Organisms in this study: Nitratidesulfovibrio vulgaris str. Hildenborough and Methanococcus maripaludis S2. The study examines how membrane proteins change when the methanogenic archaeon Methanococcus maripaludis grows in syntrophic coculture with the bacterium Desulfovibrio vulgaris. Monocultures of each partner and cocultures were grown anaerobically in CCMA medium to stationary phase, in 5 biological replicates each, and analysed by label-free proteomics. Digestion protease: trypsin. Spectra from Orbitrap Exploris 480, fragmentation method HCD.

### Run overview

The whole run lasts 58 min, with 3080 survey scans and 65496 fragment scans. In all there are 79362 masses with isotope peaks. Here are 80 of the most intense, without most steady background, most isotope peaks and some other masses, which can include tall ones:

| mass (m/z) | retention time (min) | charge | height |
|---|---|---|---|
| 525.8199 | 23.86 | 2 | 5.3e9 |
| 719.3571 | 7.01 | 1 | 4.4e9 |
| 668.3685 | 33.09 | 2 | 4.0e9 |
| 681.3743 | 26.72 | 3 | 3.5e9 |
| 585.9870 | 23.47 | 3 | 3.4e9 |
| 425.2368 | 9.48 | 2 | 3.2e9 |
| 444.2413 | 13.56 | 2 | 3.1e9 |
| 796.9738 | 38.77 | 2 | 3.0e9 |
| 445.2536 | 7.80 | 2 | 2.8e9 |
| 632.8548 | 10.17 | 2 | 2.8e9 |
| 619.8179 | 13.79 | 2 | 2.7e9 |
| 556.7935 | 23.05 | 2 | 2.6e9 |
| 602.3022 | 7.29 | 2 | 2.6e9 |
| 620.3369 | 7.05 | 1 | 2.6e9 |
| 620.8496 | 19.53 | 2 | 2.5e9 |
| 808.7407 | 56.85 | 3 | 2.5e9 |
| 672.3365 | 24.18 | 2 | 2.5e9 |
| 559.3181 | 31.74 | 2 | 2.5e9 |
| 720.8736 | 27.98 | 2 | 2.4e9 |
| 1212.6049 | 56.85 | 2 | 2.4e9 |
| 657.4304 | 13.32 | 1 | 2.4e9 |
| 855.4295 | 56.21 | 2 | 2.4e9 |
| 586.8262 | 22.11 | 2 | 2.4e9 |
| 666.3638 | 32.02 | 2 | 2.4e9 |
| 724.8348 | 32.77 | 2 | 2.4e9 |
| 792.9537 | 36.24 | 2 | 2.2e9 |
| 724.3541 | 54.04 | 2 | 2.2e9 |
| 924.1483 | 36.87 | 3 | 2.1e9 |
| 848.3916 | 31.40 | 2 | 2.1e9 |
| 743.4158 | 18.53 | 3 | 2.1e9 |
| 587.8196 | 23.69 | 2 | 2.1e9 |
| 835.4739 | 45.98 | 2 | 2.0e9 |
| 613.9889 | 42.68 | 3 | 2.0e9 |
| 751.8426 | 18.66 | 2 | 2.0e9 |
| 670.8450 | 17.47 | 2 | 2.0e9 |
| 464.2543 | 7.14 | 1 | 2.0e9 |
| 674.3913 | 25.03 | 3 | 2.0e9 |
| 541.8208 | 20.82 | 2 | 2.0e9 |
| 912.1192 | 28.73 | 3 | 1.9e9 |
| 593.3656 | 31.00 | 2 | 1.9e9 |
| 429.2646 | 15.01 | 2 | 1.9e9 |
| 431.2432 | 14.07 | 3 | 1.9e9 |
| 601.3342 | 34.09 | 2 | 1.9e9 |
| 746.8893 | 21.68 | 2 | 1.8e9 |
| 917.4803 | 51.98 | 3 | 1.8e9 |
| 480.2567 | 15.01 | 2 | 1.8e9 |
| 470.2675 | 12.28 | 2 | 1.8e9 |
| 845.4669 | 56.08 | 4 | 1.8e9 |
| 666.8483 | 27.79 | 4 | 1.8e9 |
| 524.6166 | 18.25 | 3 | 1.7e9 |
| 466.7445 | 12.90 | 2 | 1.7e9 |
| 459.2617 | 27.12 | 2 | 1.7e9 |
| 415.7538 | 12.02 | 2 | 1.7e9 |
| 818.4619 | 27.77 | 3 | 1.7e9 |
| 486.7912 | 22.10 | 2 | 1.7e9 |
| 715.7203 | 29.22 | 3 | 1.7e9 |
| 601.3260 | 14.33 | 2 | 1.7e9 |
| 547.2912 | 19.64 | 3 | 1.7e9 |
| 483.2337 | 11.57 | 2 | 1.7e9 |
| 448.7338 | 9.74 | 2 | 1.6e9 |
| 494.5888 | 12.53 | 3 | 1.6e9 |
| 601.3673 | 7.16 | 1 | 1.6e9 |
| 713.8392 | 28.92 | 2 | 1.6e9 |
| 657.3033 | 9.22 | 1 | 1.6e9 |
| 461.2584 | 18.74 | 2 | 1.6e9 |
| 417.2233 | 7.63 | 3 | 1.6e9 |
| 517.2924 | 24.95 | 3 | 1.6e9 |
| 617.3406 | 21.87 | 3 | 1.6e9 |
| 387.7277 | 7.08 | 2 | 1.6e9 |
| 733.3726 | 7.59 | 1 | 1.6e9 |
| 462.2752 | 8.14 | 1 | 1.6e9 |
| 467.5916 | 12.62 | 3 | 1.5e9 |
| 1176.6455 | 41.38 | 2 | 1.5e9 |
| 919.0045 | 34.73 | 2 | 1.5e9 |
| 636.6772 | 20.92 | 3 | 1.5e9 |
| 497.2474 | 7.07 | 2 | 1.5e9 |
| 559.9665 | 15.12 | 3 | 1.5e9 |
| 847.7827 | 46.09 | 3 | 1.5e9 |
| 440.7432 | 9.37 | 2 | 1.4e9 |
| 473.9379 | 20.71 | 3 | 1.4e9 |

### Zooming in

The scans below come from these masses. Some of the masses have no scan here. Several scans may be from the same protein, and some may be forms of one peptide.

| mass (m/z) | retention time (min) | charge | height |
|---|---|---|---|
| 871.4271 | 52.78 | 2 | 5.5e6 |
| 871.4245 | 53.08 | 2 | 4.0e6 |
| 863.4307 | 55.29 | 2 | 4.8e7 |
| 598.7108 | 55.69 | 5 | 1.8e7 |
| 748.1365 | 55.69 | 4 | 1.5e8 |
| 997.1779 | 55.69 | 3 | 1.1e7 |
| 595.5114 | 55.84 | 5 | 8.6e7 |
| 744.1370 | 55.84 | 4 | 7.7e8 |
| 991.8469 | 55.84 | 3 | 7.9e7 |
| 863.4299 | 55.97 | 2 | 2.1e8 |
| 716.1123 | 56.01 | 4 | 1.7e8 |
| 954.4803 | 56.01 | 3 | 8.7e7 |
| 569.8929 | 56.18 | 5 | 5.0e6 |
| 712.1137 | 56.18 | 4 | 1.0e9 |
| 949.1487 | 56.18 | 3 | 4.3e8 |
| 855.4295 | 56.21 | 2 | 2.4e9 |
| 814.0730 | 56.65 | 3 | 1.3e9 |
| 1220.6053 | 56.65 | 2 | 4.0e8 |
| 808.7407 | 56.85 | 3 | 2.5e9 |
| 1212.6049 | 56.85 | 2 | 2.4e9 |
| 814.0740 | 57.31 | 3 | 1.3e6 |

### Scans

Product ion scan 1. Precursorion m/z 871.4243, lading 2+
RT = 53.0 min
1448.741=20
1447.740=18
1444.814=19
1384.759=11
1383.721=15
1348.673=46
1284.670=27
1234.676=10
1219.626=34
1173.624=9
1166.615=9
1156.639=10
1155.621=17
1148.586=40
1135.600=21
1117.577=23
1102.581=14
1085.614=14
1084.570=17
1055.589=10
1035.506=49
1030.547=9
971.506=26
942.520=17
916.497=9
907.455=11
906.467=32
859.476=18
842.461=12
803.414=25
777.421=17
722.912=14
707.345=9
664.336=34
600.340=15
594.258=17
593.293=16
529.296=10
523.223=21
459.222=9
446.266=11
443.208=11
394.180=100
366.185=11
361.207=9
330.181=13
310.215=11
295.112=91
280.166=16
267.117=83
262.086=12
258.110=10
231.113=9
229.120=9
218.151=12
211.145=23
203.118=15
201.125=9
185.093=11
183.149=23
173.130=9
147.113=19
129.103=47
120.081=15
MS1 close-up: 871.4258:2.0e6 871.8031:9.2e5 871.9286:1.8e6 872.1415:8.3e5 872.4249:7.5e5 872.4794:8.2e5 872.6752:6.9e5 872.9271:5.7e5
Peak assignments:
  120.08 immonium F
  129.10 y1-H2O
  147.11 y1
  201.13 y2-NH3
  218.15 y2
  229.12 internal VE
  231.11 b2-CH4SO
  267.12 a2
  295.11 b2
  330.18 b3-CH4SO
  366.19 a3
  394.18 b3
  446.27 y4
  459.22 b4-CH4SO
  523.22 b4
  529.30 y5-CH4SO
  593.29 y5
  594.26 b5
  600.34 y6-CH4SO
  664.34 y6
  707.35 b6
  777.42 y7
  842.46 y8-CH4SO
  906.47 y8
  971.51 y9-CH4SO
  1035.51 y9
  1148.59 y10
  1155.62 y11-CH4SO
  1219.63 y11
  1284.67 y12-CH4SO
  1348.67 y12
  1447.74 y13
  1448.74 y13 isotope
Plausible peptides:
#1 M[Oxidation]FVEALEEIAM[Oxidation]DIAK [very high, 99%]
Protein: Archaeal histone A (HMmA, Q6M085)
Likely also present: MKLMEPVILAGEALSNIDVDIDVK, charge 3, m/z 871.80; its peaks: y3 361.21, y7 803.41, y8 916.50, b8 942.52, y9 1030.55, y10 1117.58

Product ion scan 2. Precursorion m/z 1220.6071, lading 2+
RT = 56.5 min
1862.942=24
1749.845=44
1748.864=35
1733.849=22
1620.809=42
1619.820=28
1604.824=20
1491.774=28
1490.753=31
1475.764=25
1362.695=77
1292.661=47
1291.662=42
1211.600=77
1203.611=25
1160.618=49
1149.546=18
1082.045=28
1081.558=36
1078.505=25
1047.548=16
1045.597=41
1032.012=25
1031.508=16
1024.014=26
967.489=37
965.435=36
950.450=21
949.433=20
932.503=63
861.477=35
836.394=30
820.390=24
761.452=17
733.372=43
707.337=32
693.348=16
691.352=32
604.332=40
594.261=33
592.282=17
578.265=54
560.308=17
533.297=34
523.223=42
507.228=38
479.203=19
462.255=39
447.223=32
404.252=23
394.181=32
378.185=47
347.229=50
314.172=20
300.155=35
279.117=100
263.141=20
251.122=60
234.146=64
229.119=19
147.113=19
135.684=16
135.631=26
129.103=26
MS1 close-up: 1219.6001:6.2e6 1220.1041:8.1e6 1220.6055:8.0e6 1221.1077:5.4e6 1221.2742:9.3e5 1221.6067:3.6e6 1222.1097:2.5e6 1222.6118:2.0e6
Peak assignments:
  129.10 y1-H2O
  147.11 y1
  229.12 internal VE
  234.15 y2
  251.12 a2
  279.12 b2
  300.16 internal VEA
  314.17 internal EAL
  347.23 y3
  378.19 b3
  447.22 internal FVEA
  462.26 y4
  507.23 b4
  533.30 y5
  578.27 b5
  604.33 y6
  691.35 b6
  733.37 y7
  820.39 b7
  861.48 y8
  932.50 y9
  949.43 b8
  967.49 y18++
  1032.01 y19++
  1045.60 y10
  1081.56 y20++
  1160.62 y11
  1211.60 parent-H2O++
  1491.77 y14
  1620.81 y15
  1749.85 y16
  1862.94 y17
Plausible peptides:
#1 MFVEALEEIAM[Oxidation]DIAKEAADLSK [very high, 98%]
Protein: Archaeal histone A (HMmA, Q6M085)

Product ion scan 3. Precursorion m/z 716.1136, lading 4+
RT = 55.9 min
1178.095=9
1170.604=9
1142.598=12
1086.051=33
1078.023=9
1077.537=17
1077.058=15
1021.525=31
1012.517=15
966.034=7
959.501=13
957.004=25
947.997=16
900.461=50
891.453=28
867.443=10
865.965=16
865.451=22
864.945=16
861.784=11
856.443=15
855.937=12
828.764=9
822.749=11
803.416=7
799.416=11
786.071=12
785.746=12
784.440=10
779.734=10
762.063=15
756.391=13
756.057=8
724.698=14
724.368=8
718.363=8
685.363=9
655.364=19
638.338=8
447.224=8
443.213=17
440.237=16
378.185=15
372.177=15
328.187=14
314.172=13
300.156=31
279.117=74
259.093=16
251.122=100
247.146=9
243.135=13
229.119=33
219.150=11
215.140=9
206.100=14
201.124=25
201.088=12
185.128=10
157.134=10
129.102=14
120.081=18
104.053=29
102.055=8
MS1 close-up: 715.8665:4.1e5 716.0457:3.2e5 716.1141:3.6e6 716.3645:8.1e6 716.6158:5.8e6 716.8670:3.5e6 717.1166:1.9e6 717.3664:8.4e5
Relative to scan 2, this peptide measures about 421.23 Da heavier. Recurring here: that scan's b2 and b3. Shifted by that mass, divided by the ion's charge: that scan's y2 to 655.36 (y6 here), y18++ to 1178.10 (y22++ here).
Peak assignments:
  102.06 immonium E
  104.05 immonium M
  120.08 immonium F
  157.13 internal AL-CO
  185.13 internal AL
  201.09 internal EA
  201.12 internal LS
  215.14 internal LE-CO
  219.15 internal FV-CO
  229.12 internal VE
  243.14 internal LE
  247.15 internal FV
  251.12 a2
  259.09 internal EE
  279.12 b2
  300.16 internal VEA
  314.17 internal EAL
  328.19 y6++
  372.18 internal LEE
  378.19 b3
  440.24 y4
  443.21 internal EALE
  447.22 internal FVEA
  638.34 y18+++
  655.36 y6
  724.37 y20+++
  724.70 y20+++ isotope
  762.06 y21+++
  785.75 y22+++
  828.76 y23+++
  855.94 y16-H2O++
  856.44 y16-NH3++
  861.78 y24+++
  864.95 y16++
  865.45 y16++ isotope
  891.45 y17-H2O++
  900.46 y17++
  948.00 y18-H2O++
  957.00 y18++
  1012.52 y19-H2O++
  1021.53 y19++
  1077.06 y20-H2O++
  1077.54 y20-NH3++
  1086.05 y20++
  1142.60 y21++
  1178.10 y22++
Plausible peptides:
#1 MFVEALEEIAM[Oxidation]DIAKEAADLSKHAGR [high, 90%]
Protein: Archaeal histone A (HMmA, Q6M085)

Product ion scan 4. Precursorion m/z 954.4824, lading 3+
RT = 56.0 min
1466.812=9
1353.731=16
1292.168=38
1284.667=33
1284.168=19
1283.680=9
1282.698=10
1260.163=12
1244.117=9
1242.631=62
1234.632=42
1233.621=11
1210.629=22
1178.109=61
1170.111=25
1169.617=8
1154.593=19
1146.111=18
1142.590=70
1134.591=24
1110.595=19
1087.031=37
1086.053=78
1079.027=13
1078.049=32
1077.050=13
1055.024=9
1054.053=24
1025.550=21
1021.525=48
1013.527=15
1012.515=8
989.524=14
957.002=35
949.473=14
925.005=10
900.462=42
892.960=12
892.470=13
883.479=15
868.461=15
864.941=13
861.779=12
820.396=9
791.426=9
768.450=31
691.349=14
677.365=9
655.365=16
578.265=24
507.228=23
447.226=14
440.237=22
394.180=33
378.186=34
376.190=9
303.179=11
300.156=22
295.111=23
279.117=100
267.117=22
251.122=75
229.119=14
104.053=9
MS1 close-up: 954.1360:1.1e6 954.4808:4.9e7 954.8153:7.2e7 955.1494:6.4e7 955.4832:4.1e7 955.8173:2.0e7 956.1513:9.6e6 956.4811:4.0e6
Same neutral mass as scan 3, in a different charge state and at about the same time. Recurring here: that scan's y16++, y17++, y18++, y19++, y20++, y21++, y22++ and y24+++.
Peak assignments:
  104.05 immonium M
  229.12 internal VE
  251.12 a2
  279.12 b2
  300.16 internal VEA
  303.18 y3
  376.19 internal FVE
  378.19 b3
  440.24 y4
  447.23 internal FVEA
  507.23 b4
  578.27 b5
  655.37 y6
  677.37 y13++
  691.35 b6
  768.45 y7
  791.43 y15++
  820.40 b7
  861.78 y24+++
  864.94 y16++
  868.46 y17-CH4SO++
  883.48 y8
  900.46 y17++
  925.01 y18-CH4SO++
  957.00 y18++
  989.52 y19-CH4SO++
  1012.52 y19-H2O++
  1021.53 y19++
  1025.55 y10
  1054.05 y20-CH4SO++
  1077.05 y20-H2O++
  1086.05 y20++
  1110.60 y21-CH4SO++
  1142.59 y21++
  1146.11 y22-CH4SO++
  1154.59 y11
  1178.11 y22++
  1210.63 y23-CH4SO++
  1233.62 y23-H2O++
  1242.63 y23++
  1260.16 y24-CH4SO++
  1282.70 y12
  1292.17 y24++
  1353.73 y13
  1466.81 y14
Plausible peptides:
#1 MFVEALEEIAM[Oxidation]DIAKEAADLSKHAGR [very high, 99%]
Protein: Archaeal histone A (HMmA, Q6M085)

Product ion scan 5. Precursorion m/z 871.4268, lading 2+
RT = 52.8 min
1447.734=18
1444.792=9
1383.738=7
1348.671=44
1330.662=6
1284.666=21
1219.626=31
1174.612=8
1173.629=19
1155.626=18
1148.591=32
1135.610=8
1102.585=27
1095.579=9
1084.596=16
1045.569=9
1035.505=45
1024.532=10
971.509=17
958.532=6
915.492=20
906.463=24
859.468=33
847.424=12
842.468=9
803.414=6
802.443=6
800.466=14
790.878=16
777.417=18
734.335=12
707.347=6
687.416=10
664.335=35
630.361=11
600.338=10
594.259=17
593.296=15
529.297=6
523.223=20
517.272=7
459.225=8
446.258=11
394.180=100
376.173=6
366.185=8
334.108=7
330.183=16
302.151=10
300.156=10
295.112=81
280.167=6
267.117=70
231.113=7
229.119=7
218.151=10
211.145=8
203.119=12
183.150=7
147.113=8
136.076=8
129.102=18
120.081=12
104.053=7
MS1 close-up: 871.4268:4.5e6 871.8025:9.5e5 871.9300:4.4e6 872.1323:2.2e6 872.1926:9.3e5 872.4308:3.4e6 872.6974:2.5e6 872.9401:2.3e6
The same precursor as scan 1 and at about the same time. Shared peaks include scan 1's y6, y7, y8, y9, y10, y11, y12 and y13.
Peak assignments:
  104.05 immonium M
  120.08 immonium F
  129.10 y1-H2O
  147.11 y1
  218.15 y2
  229.12 internal VE
  231.11 b2-CH4SO
  267.12 a2
  295.11 b2
  300.16 internal VEA
  330.18 b3-CH4SO
  334.11 internal AM[Oxidation]D
  366.19 a3
  376.17 b3-H2O
  394.18 b3
  446.26 y4
  459.23 b4-CH4SO
  523.22 b4
  529.30 y5-CH4SO
  593.30 y5
  594.26 b5
  600.34 y6-CH4SO
  664.34 y6
  707.35 b6
  777.42 y7
  842.47 y8-CH4SO
  906.46 y8
  971.51 y9-CH4SO
  1035.51 y9
  1084.60 y10-CH4SO
  1148.59 y10
  1155.63 y11-CH4SO
  1219.63 y11
  1284.67 y12-CH4SO
  1330.66 y12-H2O
  1348.67 y12
  1383.74 y13-CH4SO
  1447.73 y13
Plausible peptides:
#1 M[Oxidation]FVEALEEIAM[Oxidation]DIAK [very high, 99%]
Protein: Archaeal histone A (HMmA, Q6M085)
Likely also present: LYKIDDYIAMTIAGSVGDAQSLIR, charge 3, m/z 871.80; its peaks: y6 687.42, y7 802.44, y8 859.47, y9 958.53, b8 1024.53, y10 1045.57, b9 1095.58, y11 1102.59, y12 1173.63

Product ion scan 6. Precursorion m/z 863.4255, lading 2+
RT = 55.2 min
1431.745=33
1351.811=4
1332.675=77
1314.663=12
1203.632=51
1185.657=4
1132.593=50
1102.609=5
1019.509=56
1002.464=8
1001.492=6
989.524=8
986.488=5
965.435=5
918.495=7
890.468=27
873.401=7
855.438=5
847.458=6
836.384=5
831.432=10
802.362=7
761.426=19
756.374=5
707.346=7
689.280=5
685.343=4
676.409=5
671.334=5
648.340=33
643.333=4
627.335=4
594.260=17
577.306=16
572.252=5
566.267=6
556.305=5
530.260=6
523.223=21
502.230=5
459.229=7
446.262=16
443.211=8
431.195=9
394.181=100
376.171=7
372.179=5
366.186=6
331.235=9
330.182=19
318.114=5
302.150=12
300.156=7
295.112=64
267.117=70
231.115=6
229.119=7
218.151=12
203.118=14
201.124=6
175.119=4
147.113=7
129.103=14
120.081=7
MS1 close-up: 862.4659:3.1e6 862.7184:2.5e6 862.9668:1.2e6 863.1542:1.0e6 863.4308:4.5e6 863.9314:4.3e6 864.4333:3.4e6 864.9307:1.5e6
Against scan 1, this peptide measures about 16.00 Da lighter. The peaks in common include that scan's b2, b3, b4, b5, b6, y1, y2 and y4. Moved by the same mass: that scan's y5 to 577.31, y6 to 648.34, y7 to 761.43, y8 to 890.47, y9 to 1019.51.
Peak assignments:
  120.08 immonium F
  129.10 y1-H2O
  147.11 y1
  201.12 y2-NH3
  218.15 y2
  229.12 internal VE
  231.12 b2-CH4SO
  267.12 a2
  295.11 b2
  300.16 internal VEA
  318.11 internal AMD
  330.18 b3-CH4SO
  331.24 y3
  366.19 a3
  372.18 internal LEE
  376.17 b3-H2O
  394.18 b3
  431.20 internal IAMD
  443.21 internal EALE
  446.26 y4
  523.22 b4
  530.26 b5-CH4SO
  566.27 a5
  577.31 y5
  594.26 b5
  648.34 y6
  707.35 b6
  761.43 y7
  831.43 parent-CH4SO++
  836.38 b7
  890.47 y8
  965.44 b8
  1001.49 y9-H2O
  1019.51 y9
  1132.59 y10
  1203.63 y11
  1314.66 y12-H2O
  1332.68 y12
  1431.75 y13
Plausible peptides:
#1 M[Oxidation]FVEALEEIAMDIAK [very high, 99%]
Protein: Archaeal histone A (HMmA, Q6M085)
Likely also present: ITLPSSLDKVETSILAATLETIDR, charge 3, m/z 862.82; its peaks: y1 175.12, y7 847.46, y8 918.50, y9 989.52, y10 1102.61

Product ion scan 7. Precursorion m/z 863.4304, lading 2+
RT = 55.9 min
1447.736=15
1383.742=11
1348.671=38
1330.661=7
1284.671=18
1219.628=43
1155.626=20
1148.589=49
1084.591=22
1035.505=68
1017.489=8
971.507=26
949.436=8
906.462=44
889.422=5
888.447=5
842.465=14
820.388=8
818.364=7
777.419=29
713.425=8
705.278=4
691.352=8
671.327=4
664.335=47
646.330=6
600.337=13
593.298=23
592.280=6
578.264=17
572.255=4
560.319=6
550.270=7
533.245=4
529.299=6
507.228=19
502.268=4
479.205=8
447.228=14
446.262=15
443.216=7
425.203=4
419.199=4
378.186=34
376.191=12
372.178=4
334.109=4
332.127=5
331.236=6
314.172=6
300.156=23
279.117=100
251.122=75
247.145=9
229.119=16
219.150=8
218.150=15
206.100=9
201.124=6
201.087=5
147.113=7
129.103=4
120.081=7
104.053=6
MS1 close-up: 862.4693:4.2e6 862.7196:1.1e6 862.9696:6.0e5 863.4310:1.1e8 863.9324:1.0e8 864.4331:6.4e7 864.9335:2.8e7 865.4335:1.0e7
Same precursor as scan 6. A modification may sit on another residue here, which would move the fragments between the two sites. The peaks in common include that scan's y1, y2, y3 and y4.
Peak assignments:
  104.05 immonium M
  120.08 immonium F
  129.10 y1-H2O
  147.11 y1
  201.09 internal EA
  201.12 y2-NH3
  218.15 y2
  219.15 internal FV-CO
  229.12 internal VE
  247.15 internal FV
  251.12 a2
  279.12 b2
  300.16 internal VEA
  314.17 internal EAL
  331.24 y3
  334.11 internal AM[Oxidation]D
  372.18 internal LEE
  376.19 internal FVE
  378.19 b3
  443.22 internal EALE
  446.26 y4
  447.23 internal FVEA
  507.23 b4
  529.30 y5-CH4SO
  550.27 a5
  578.26 b5
  593.30 y5
  600.34 y6-CH4SO
  646.33 y6-H2O
  664.34 y6
  691.35 b6
  713.43 y7-CH4SO
  777.42 y7
  820.39 b7
  842.47 y8-CH4SO
  888.45 y8-H2O
  906.46 y8
  949.44 b8
  971.51 y9-CH4SO
  1017.49 y9-H2O
  1035.51 y9
  1084.59 y10-CH4SO
  1148.59 y10
  1155.63 y11-CH4SO
  1219.63 y11
  1284.67 y12-CH4SO
  1330.66 y12-H2O
  1348.67 y12
  1383.74 y13-CH4SO
  1447.74 y13
Plausible peptides:
#1 MFVEALEEIAM[Oxidation]DIAK [very high, 99%]
Protein: Archaeal histone A (HMmA, Q6M085)

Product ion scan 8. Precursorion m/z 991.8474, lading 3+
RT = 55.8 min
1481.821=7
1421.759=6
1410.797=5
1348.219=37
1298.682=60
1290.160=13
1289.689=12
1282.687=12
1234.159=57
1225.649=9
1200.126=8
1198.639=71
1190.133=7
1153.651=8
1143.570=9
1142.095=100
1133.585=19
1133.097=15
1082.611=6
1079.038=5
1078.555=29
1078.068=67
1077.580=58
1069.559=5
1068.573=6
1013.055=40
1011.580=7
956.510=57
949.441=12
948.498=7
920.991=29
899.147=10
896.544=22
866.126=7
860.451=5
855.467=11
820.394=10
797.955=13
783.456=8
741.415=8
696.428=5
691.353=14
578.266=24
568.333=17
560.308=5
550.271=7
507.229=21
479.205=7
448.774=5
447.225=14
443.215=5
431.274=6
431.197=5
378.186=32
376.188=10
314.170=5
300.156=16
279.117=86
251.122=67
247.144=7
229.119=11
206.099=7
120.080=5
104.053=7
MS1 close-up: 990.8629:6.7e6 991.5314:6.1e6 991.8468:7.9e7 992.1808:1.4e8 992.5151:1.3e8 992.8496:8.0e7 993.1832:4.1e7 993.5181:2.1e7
Compared with scan 4, the neutral mass is about 112.09 Da heavier. The peaks in common include that scan's b2, b3, b4, b5, b6 and b7. Moved by the same mass, divided by the ion's charge: scan 4's y16++ to 920.99 (y17++ here), y17++ to 956.51 (y18++ here), y18++ to 1013.06 (y19++ here), y19++ to 1077.58 (y20++ here), y20++ to 1142.10 (y21++ here).
Peak assignments:
  104.05 immonium M
  120.08 immonium F
  229.12 internal VE
  247.14 internal FV
  251.12 a2
  279.12 b2
  300.16 internal VEA
  314.17 internal EAL
  376.19 internal FVE
  378.19 b3
  431.20 internal IAMD
  431.27 y4
  443.22 internal EALE
  447.23 internal FVEA
  448.77 y8++
  507.23 b4
  550.27 a5
  568.33 y5
  578.27 b5
  691.35 b6
  696.43 y6
  741.42 y14++
  783.46 y7
  797.96 y15++
  820.39 b7
  855.47 y16++
  866.13 y24+++
  896.54 y8
  899.15 y25+++
  920.99 y17++
  949.44 b8
  956.51 y18++
  1011.58 y9
  1013.06 y19++
  1068.57 y20-H2O++
  1077.58 y20++
  1082.61 y10
  1133.10 y21-H2O++
  1133.59 y21-NH3++
  1142.10 y21++
  1153.65 y11
  1190.13 y22-NH3++
  1198.64 y22++
  1225.65 y23-NH3++
  1234.16 y23++
  1282.69 y12
  1289.69 y24-H2O++
  1290.16 y24-NH3++
  1298.68 y24++
  1348.22 y25++
  1410.80 y13
  1421.76 y26++
  1481.82 y14
Plausible peptides:
#1 MFVEALEEIAMDIAKEAADLSKHAGRK [very high, 99%]
Protein: Archaeal histone A (HMmA, Q6M085)

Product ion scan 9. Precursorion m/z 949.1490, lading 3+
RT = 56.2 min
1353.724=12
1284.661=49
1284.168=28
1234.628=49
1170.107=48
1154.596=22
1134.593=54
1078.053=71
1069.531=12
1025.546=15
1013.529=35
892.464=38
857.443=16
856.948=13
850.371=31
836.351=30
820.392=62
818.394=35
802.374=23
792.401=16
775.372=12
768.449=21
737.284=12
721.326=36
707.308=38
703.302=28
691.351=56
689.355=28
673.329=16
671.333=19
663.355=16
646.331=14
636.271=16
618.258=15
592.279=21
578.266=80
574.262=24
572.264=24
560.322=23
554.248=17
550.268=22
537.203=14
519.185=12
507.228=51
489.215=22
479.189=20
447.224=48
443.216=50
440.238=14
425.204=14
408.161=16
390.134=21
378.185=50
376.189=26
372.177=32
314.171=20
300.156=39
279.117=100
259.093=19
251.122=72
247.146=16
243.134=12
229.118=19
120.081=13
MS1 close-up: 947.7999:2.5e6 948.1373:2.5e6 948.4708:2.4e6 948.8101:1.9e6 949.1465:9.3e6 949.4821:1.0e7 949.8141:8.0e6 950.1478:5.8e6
Against scan 3, the neutral mass is about 16.00 Da lighter. The peaks in common include scan 3's b2, b3 and y4. Moved by the same mass, divided by the ion's charge: that scan's y16++ to 856.95, y17++ to 892.46, y19++ to 1013.53, y20++ to 1078.05, y21++ to 1134.59.
Peak assignments:
  120.08 immonium F
  229.12 internal VE
  243.13 internal LE
  247.15 internal FV
  251.12 a2
  259.09 internal EE
  279.12 b2
  300.16 internal VEA
  314.17 internal EAL
  372.18 internal LEE
  376.19 internal FVE
  378.19 b3
  440.24 y4
  443.22 internal EALE
  447.22 internal FVEA
  489.22 b4-H2O
  507.23 b4
  550.27 a5
  578.27 b5
  663.36 a6
  691.35 b6
  768.45 y7
  792.40 a7
  802.37 b7-H2O
  820.39 b7
  856.95 y16++
  857.44 y16++ isotope
  892.46 y17++
  1013.53 y19++
  1025.55 y10
  1069.53 y20-NH3++
  1078.05 y20++
  1134.59 y21++
  1154.60 y11
  1170.11 y22++
  1234.63 y23++
  1284.17 y24++
  1284.66 y24++ isotope
  1353.72 y13
Plausible peptides:
#1 MFVEALEEIAMDIAKEAADLSKHAGR [very high, 99%]
Protein: Archaeal histone A (HMmA, Q6M085)

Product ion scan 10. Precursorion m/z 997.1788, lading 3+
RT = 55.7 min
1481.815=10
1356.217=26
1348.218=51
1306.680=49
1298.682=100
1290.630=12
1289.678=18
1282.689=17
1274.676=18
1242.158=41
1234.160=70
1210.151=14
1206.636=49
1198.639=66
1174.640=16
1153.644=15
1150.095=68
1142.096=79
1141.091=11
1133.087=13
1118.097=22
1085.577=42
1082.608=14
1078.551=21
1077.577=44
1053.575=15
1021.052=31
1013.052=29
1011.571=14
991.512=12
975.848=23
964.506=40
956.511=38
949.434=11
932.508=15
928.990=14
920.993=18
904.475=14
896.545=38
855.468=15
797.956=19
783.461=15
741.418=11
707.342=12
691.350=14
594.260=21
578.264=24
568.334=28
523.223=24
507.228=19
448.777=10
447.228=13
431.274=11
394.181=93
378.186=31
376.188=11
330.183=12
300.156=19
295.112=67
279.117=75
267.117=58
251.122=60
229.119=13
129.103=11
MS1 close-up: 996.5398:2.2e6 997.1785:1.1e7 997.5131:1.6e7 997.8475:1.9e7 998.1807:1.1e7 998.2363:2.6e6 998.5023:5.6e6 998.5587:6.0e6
Compared with scan 8, this peptide measures about 15.99 Da heavier. Shared peaks include that scan's y9, y10, y11, y12, y14, y14++, y15++ and y16++. Moved by the same mass, divided by the ion's charge: scan 8's y17++ to 928.99, y18++ to 964.51, y19++ to 1021.05, y20++ to 1085.58, y21++ to 1150.10.
Peak assignments:
  129.10 y1-H2O
  229.12 internal VE
  251.12 a2
  279.12 b2
  300.16 internal VEA
  376.19 internal FVE
  378.19 b3
  431.27 y4
  447.23 internal FVEA
  448.78 y8++
  507.23 b4
  568.33 y5
  578.26 b5
  691.35 b6
  741.42 y14++
  783.46 y7
  797.96 y15++
  855.47 y16++
  896.55 y8
  904.48 y25+++
  928.99 y17++
  932.51 y18-CH4SO++
  949.43 b8
  964.51 y18++
  975.85 parent-CH4SO+++
  991.51 parent-NH3+++
  1011.57 y9
  1021.05 y19++
  1053.58 y20-CH4SO++
  1082.61 y10
  1085.58 y20++
  1118.10 y21-CH4SO++
  1141.09 y21-H2O++
  1150.10 y21++
  1153.64 y11
  1174.64 y22-CH4SO++
  1206.64 y22++
  1210.15 y23-CH4SO++
  1242.16 y23++
  1274.68 y24-CH4SO++
  1282.69 y12
  1306.68 y24++
  1356.22 y25++
  1481.82 y14
Plausible peptides:
#1 MFVEALEEIAM[Oxidation]DIAKEAADLSKHAGRK [high, 85%]
#2 M[Oxidation]FVEALEEIAMDIAKEAADLSKHAGRK [very low, 10%]
Protein: Archaeal histone A (HMmA, Q6M085)

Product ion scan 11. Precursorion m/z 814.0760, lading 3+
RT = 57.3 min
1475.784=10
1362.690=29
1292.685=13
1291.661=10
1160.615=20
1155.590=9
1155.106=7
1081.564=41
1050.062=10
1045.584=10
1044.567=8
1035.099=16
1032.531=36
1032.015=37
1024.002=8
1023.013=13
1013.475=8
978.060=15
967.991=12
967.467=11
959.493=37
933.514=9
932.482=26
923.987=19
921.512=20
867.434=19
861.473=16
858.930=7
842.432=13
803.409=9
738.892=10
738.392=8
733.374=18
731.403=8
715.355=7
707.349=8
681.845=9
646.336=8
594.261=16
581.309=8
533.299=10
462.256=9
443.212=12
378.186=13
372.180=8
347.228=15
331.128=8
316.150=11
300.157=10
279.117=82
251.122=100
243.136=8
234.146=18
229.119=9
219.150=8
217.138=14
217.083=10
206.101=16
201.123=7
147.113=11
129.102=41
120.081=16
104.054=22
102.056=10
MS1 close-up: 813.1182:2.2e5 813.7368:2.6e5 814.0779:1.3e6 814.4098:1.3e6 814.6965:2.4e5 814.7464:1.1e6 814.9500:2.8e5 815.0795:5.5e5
Same neutral mass as scan 2, at another charge. A modification may sit on another residue here, which would move the fragments between the two sites. Recurring here: that scan's y2, y3, y4, y5, y7, y8, y10 and y11.
Peak assignments:
  102.06 immonium E
  104.05 immonium M
  120.08 immonium F
  129.10 y1-H2O
  147.11 y1
  234.15 y2
  300.16 internal VEA
  316.15 internal DLS
  347.23 y3
  372.18 internal LEE
  443.21 internal EALE
  462.26 y4
  533.30 y5
  594.26 b5
  646.34 y12++
  681.85 y13++
  707.35 b6
  715.36 y7-H2O
  733.37 y7
  738.39 y14++
  738.89 y14++ isotope
  858.93 y16-NH3++
  861.47 y8
  867.43 y16++
  923.99 y17++
  959.49 y18++
  1024.00 y19++
  1045.58 y10
  1160.62 y11
  1291.66 y12
  1362.69 y13
  1475.78 y14
Plausible peptides:
#1 M[Oxidation]FVEALEEIAMDIAKEAADLSK [very high, 99%]
Protein: Archaeal histone A (HMmA, Q6M085)

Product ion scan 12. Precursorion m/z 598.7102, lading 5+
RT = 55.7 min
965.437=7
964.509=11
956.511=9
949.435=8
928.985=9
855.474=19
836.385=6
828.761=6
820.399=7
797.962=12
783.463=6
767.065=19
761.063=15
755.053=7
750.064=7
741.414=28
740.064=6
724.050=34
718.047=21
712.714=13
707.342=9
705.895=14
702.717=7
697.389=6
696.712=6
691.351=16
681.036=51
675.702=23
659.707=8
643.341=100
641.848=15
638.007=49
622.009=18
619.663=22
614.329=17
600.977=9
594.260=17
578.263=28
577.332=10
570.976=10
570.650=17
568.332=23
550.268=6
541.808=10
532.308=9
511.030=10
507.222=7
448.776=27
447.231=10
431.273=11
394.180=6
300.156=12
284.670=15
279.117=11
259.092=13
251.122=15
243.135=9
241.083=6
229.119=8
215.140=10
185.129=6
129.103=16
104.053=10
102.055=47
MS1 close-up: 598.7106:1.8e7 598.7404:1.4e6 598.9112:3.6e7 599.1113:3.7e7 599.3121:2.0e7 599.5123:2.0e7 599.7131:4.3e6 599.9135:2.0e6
The same neutral mass as scan 10, in a different charge state and at about the same time. Shared peaks include scan 10's y5, y7, y8++, y14++, y15++, y16++, y17++ and y18++.
Peak assignments:
  102.06 immonium E
  104.05 immonium M
  129.10 y1-H2O
  185.13 internal AL
  215.14 internal LE-CO
  229.12 internal VE
  241.08 internal EE-H2O
  243.14 internal LE
  251.12 a2
  259.09 internal EE
  279.12 b2
  284.67 y5++
  300.16 internal VEA
  431.27 y4
  448.78 y8++
  532.31 y15+++
  541.81 y10++
  550.27 a5
  568.33 y5
  570.65 y16+++
  577.33 y11++
  578.26 b5
  619.66 y17+++
  641.85 y12++
  643.34 y18+++
  681.04 y19+++
  691.35 b6
  697.39 y13-NH3++
  705.90 y13++
  724.05 y20+++
  741.41 y14++
  767.07 y21+++
  783.46 y7
  797.96 y15++
  820.40 b7
  855.47 y16++
  928.99 y17++
  949.44 b8
  964.51 y18++
Plausible peptides:
#1 MFVEALEEIAM[Oxidation]DIAKEAADLSKHAGRK [high, 90%]
#2 M[Oxidation]FVEALEEIAMDIAKEAADLSKHAGRK [very low, 5%]
Protein: Archaeal histone A (HMmA, Q6M085)

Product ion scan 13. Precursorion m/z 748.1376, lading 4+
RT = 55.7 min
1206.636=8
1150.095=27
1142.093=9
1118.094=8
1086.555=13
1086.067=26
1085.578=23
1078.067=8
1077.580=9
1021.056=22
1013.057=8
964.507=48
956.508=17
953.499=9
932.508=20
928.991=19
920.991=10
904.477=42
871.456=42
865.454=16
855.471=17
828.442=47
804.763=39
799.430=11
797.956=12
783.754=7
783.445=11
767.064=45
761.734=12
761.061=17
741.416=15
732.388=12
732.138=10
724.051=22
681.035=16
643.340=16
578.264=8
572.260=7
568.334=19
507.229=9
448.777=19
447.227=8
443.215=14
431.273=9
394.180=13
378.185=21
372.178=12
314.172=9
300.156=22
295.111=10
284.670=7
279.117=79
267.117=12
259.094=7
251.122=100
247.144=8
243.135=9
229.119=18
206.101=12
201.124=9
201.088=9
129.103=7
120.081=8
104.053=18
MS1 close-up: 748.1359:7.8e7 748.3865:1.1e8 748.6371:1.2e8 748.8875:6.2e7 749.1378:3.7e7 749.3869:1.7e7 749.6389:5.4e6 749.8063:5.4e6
Same neutral mass as scan 12, at another charge and at about the same time. Recurring here: that scan's y15++, y16++, y17++, y18++, y18+++, y19+++, y20+++ and y21+++.
Peak assignments:
  104.05 immonium M
  120.08 immonium F
  129.10 y1-H2O
  201.09 internal EA
  201.12 internal LS
  229.12 internal VE
  243.14 internal LE
  247.14 internal FV
  251.12 a2
  259.09 internal EE
  279.12 b2
  284.67 y5++
  300.16 internal VEA
  314.17 internal EAL
  372.18 internal LEE
  378.19 b3
  431.27 y4
  443.22 internal EALE
  447.23 internal FVEA
  448.78 y8++
  507.23 b4
  568.33 y5
  578.26 b5
  643.34 y18+++
  681.04 y19+++
  724.05 y20+++
  732.14 parent-CH4SO++++
  732.39 parent-CH4SO++++ isotope
  741.42 y14++
  767.06 y21+++
  797.96 y15++
  804.76 y22+++
  828.44 y23+++
  855.47 y16++
  871.46 y24+++
  904.48 y25+++
  928.99 y17++
  932.51 y18-CH4SO++
  953.50 y26+++
  964.51 y18++
  1021.06 y19++
  1085.58 y20++
  1118.09 y21-CH4SO++
  1150.10 y21++
  1206.64 y22++
Plausible peptides:
#1 MFVEALEEIAM[Oxidation]DIAKEAADLSKHAGRK [very high, 99%]
Protein: Archaeal histone A (HMmA, Q6M085)

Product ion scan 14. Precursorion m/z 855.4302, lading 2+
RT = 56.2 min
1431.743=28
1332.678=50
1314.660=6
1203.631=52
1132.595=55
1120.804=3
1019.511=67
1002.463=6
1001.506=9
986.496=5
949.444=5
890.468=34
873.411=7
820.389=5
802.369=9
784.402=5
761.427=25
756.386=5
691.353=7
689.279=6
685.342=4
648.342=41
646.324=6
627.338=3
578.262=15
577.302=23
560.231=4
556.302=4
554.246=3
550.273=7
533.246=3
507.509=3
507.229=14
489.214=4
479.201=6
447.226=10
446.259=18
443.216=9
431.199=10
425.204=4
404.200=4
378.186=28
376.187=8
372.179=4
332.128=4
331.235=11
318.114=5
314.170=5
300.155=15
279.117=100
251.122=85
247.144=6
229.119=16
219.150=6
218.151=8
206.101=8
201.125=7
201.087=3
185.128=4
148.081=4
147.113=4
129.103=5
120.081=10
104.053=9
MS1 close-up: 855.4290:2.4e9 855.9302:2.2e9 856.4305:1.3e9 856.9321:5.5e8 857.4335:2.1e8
Relative to scan 6, this peptide measures about 15.99 Da lighter. The peaks in common include scan 6's y6, y7, y8, y9, y10, y11, y12 and y13. Moved by the same mass: that scan's b2 to 279.12, b3 to 378.19, b4 to 507.23, b5 to 578.26, b6 to 691.35.
Peak assignments:
  104.05 immonium M
  120.08 immonium F
  129.10 y1-H2O
  147.11 y1
  185.13 internal AL
  201.09 internal EA
  201.13 y2-NH3
  218.15 y2
  219.15 internal FV-CO
  229.12 internal VE
  247.14 internal FV
  251.12 a2
  279.12 b2
  300.16 internal VEA
  314.17 internal EAL
  318.11 internal AMD
  331.24 y3
  372.18 internal LEE
  376.19 internal FVE
  378.19 b3
  431.20 internal IAMD
  443.22 internal EALE
  446.26 y4
  447.23 internal FVEA
  489.21 b4-H2O
  507.23 b4
  550.27 a5
  577.30 y5
  578.26 b5
  648.34 y6
  691.35 b6
  761.43 y7
  820.39 b7
  890.47 y8
  949.44 b8
  1001.51 y9-H2O
  1019.51 y9
  1132.60 y10
  1203.63 y11
  1314.66 y12-H2O
  1332.68 y12
  1431.74 y13
Plausible peptides:
#1 MFVEALEEIAMDIAK [very high, 99%]
Protein: Archaeal histone A (HMmA, Q6M085)

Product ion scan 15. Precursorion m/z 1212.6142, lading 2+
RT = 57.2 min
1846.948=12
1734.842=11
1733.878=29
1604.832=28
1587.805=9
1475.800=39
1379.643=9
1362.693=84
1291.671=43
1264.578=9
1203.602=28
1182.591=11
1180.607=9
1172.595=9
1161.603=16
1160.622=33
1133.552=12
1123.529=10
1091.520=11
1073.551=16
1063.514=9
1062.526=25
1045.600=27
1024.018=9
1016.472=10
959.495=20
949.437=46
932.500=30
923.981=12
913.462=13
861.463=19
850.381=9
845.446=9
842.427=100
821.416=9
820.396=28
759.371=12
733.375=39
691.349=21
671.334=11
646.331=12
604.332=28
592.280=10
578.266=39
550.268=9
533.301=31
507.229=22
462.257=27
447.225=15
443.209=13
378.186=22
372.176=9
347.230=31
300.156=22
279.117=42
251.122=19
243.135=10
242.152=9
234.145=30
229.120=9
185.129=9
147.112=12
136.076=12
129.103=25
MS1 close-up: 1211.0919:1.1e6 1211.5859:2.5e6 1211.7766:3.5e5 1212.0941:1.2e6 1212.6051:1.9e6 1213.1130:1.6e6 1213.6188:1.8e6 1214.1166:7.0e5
Relative to scan 2, the neutral mass is about 15.99 Da lighter. The peaks in common include that scan's y4, y5, y6, y7, y8, y9, y10 and y11. Shifted by that mass, divided by the ion's charge: scan 2's y14 to 1475.80, y15 to 1604.83, y16 to 1733.88, y17 to 1846.95, y18++ to 959.50.
Peak assignments:
  129.10 y1-H2O
  147.11 y1
  185.13 internal AL
  229.12 internal VE
  234.15 y2
  243.14 internal LE
  251.12 a2
  279.12 b2
  300.16 internal VEA
  347.23 y3
  372.18 internal LEE
  378.19 b3
  447.23 internal FVEA
  462.26 y4
  507.23 b4
  533.30 y5
  550.27 a5
  578.27 b5
  604.33 y6
  646.33 y12++
  691.35 b6
  733.38 y7
  820.40 b7
  861.46 y8
  923.98 y17++
  932.50 y9
  949.44 b8
  959.50 y18++
  1024.02 y19++
  1045.60 y10
  1062.53 b9
  1073.55 y20++
  1133.55 b10
  1160.62 y11
  1203.60 parent-H2O++
  1264.58 b11
  1291.67 y12
  1362.69 y13
  1379.64 b12
  1475.80 y14
  1587.81 y15-NH3
  1604.83 y15
  1733.88 y16
  1846.95 y17
Plausible peptides:
#1 MFVEALEEIAMDIAKEAADLSK [very high, 99%]
Protein: Archaeal histone A (HMmA, Q6M085)

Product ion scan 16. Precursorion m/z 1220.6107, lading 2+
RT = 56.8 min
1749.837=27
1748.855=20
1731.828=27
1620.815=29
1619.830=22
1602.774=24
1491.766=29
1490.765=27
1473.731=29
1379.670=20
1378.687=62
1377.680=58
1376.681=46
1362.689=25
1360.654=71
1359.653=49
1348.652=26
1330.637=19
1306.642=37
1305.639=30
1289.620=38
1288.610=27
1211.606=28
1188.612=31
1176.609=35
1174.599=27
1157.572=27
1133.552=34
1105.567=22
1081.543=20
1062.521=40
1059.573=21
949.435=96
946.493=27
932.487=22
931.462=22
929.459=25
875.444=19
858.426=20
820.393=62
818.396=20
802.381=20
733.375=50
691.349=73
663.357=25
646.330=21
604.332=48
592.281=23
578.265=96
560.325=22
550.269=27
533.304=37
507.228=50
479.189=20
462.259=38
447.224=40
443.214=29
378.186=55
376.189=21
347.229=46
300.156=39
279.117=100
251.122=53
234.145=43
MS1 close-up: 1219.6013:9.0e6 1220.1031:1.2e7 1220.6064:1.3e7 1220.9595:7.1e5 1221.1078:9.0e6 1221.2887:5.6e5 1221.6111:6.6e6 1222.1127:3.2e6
The same neutral mass as scan 11, at another charge. A modification may sit on another residue here, which would move the fragments between the two sites. Recurring here: that scan's y2, y3, y4 and y7.
Peak assignments:
  234.15 y2
  251.12 a2
  279.12 b2
  300.16 internal VEA
  347.23 y3
  376.19 internal FVE
  378.19 b3
  443.21 internal EALE
  447.22 internal FVEA
  462.26 y4
  507.23 b4
  550.27 a5
  578.27 b5
  604.33 y6
  663.36 a6
  691.35 b6
  733.38 y7
  802.38 b7-H2O
  820.39 b7
  949.44 b8
  1062.52 b9
  1081.54 y20++
  1105.57 a10
  1133.55 b10
  1188.61 parent-CH4SO++
  1211.61 parent-H2O++
  1378.69 y13
  1491.77 y14
  1620.82 y15
Plausible peptides:
#1 MFVEALEEIAM[Oxidation]DIAKEAADLSK [very high, 99%]
Protein: Archaeal histone A (HMmA, Q6M085)

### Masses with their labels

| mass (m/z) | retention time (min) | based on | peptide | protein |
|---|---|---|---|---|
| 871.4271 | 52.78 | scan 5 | M[Oxidation]FVEALEEIAM[Oxidation]DIAK | HMmA |
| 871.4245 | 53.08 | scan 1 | M[Oxidation]FVEALEEIAM[Oxidation]DIAK | HMmA |
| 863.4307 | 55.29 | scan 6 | M[Oxidation]FVEALEEIAMDIAK | HMmA |
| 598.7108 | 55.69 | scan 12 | MFVEALEEIAM[Oxidation]DIAKEAADLSKHAGRK (site uncertain) | HMmA |
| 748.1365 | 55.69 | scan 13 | MFVEALEEIAM[Oxidation]DIAKEAADLSKHAGRK | HMmA |
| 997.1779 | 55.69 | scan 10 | MFVEALEEIAM[Oxidation]DIAKEAADLSKHAGRK (site uncertain) | HMmA |
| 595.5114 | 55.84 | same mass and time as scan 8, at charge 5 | MFVEALEEIAMDIAKEAADLSKHAGRK | HMmA |
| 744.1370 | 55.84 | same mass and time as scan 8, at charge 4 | MFVEALEEIAMDIAKEAADLSKHAGRK | HMmA |
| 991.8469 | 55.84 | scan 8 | MFVEALEEIAMDIAKEAADLSKHAGRK | HMmA |
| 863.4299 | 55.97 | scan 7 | MFVEALEEIAM[Oxidation]DIAK | HMmA |
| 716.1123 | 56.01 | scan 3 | MFVEALEEIAM[Oxidation]DIAKEAADLSKHAGR | HMmA |
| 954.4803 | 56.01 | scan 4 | MFVEALEEIAM[Oxidation]DIAKEAADLSKHAGR | HMmA |
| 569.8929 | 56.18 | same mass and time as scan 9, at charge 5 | MFVEALEEIAMDIAKEAADLSKHAGR | HMmA |
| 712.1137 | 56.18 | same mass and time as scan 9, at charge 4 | MFVEALEEIAMDIAKEAADLSKHAGR | HMmA |
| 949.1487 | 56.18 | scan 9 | MFVEALEEIAMDIAKEAADLSKHAGR | HMmA |
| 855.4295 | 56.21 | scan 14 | MFVEALEEIAMDIAK | HMmA |
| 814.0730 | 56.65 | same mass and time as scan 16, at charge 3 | MFVEALEEIAM[Oxidation]DIAKEAADLSK | HMmA |
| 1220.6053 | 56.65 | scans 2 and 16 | MFVEALEEIAM[Oxidation]DIAKEAADLSK | HMmA |
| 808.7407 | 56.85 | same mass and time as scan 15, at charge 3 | MFVEALEEIAMDIAKEAADLSK | HMmA |
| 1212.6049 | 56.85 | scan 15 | MFVEALEEIAMDIAKEAADLSK | HMmA |
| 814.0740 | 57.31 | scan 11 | M[Oxidation]FVEALEEIAMDIAKEAADLSK | HMmA |

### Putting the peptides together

- Scans 1, 2, 3, 4, 5, 6, 7, 8, 9, 10, 11, 12, 13, 14, 15 and 16: 4 peptides of Archaeal histone A (HMmA, Q6M085). These scans cover residues 28-54 of its 67 residues.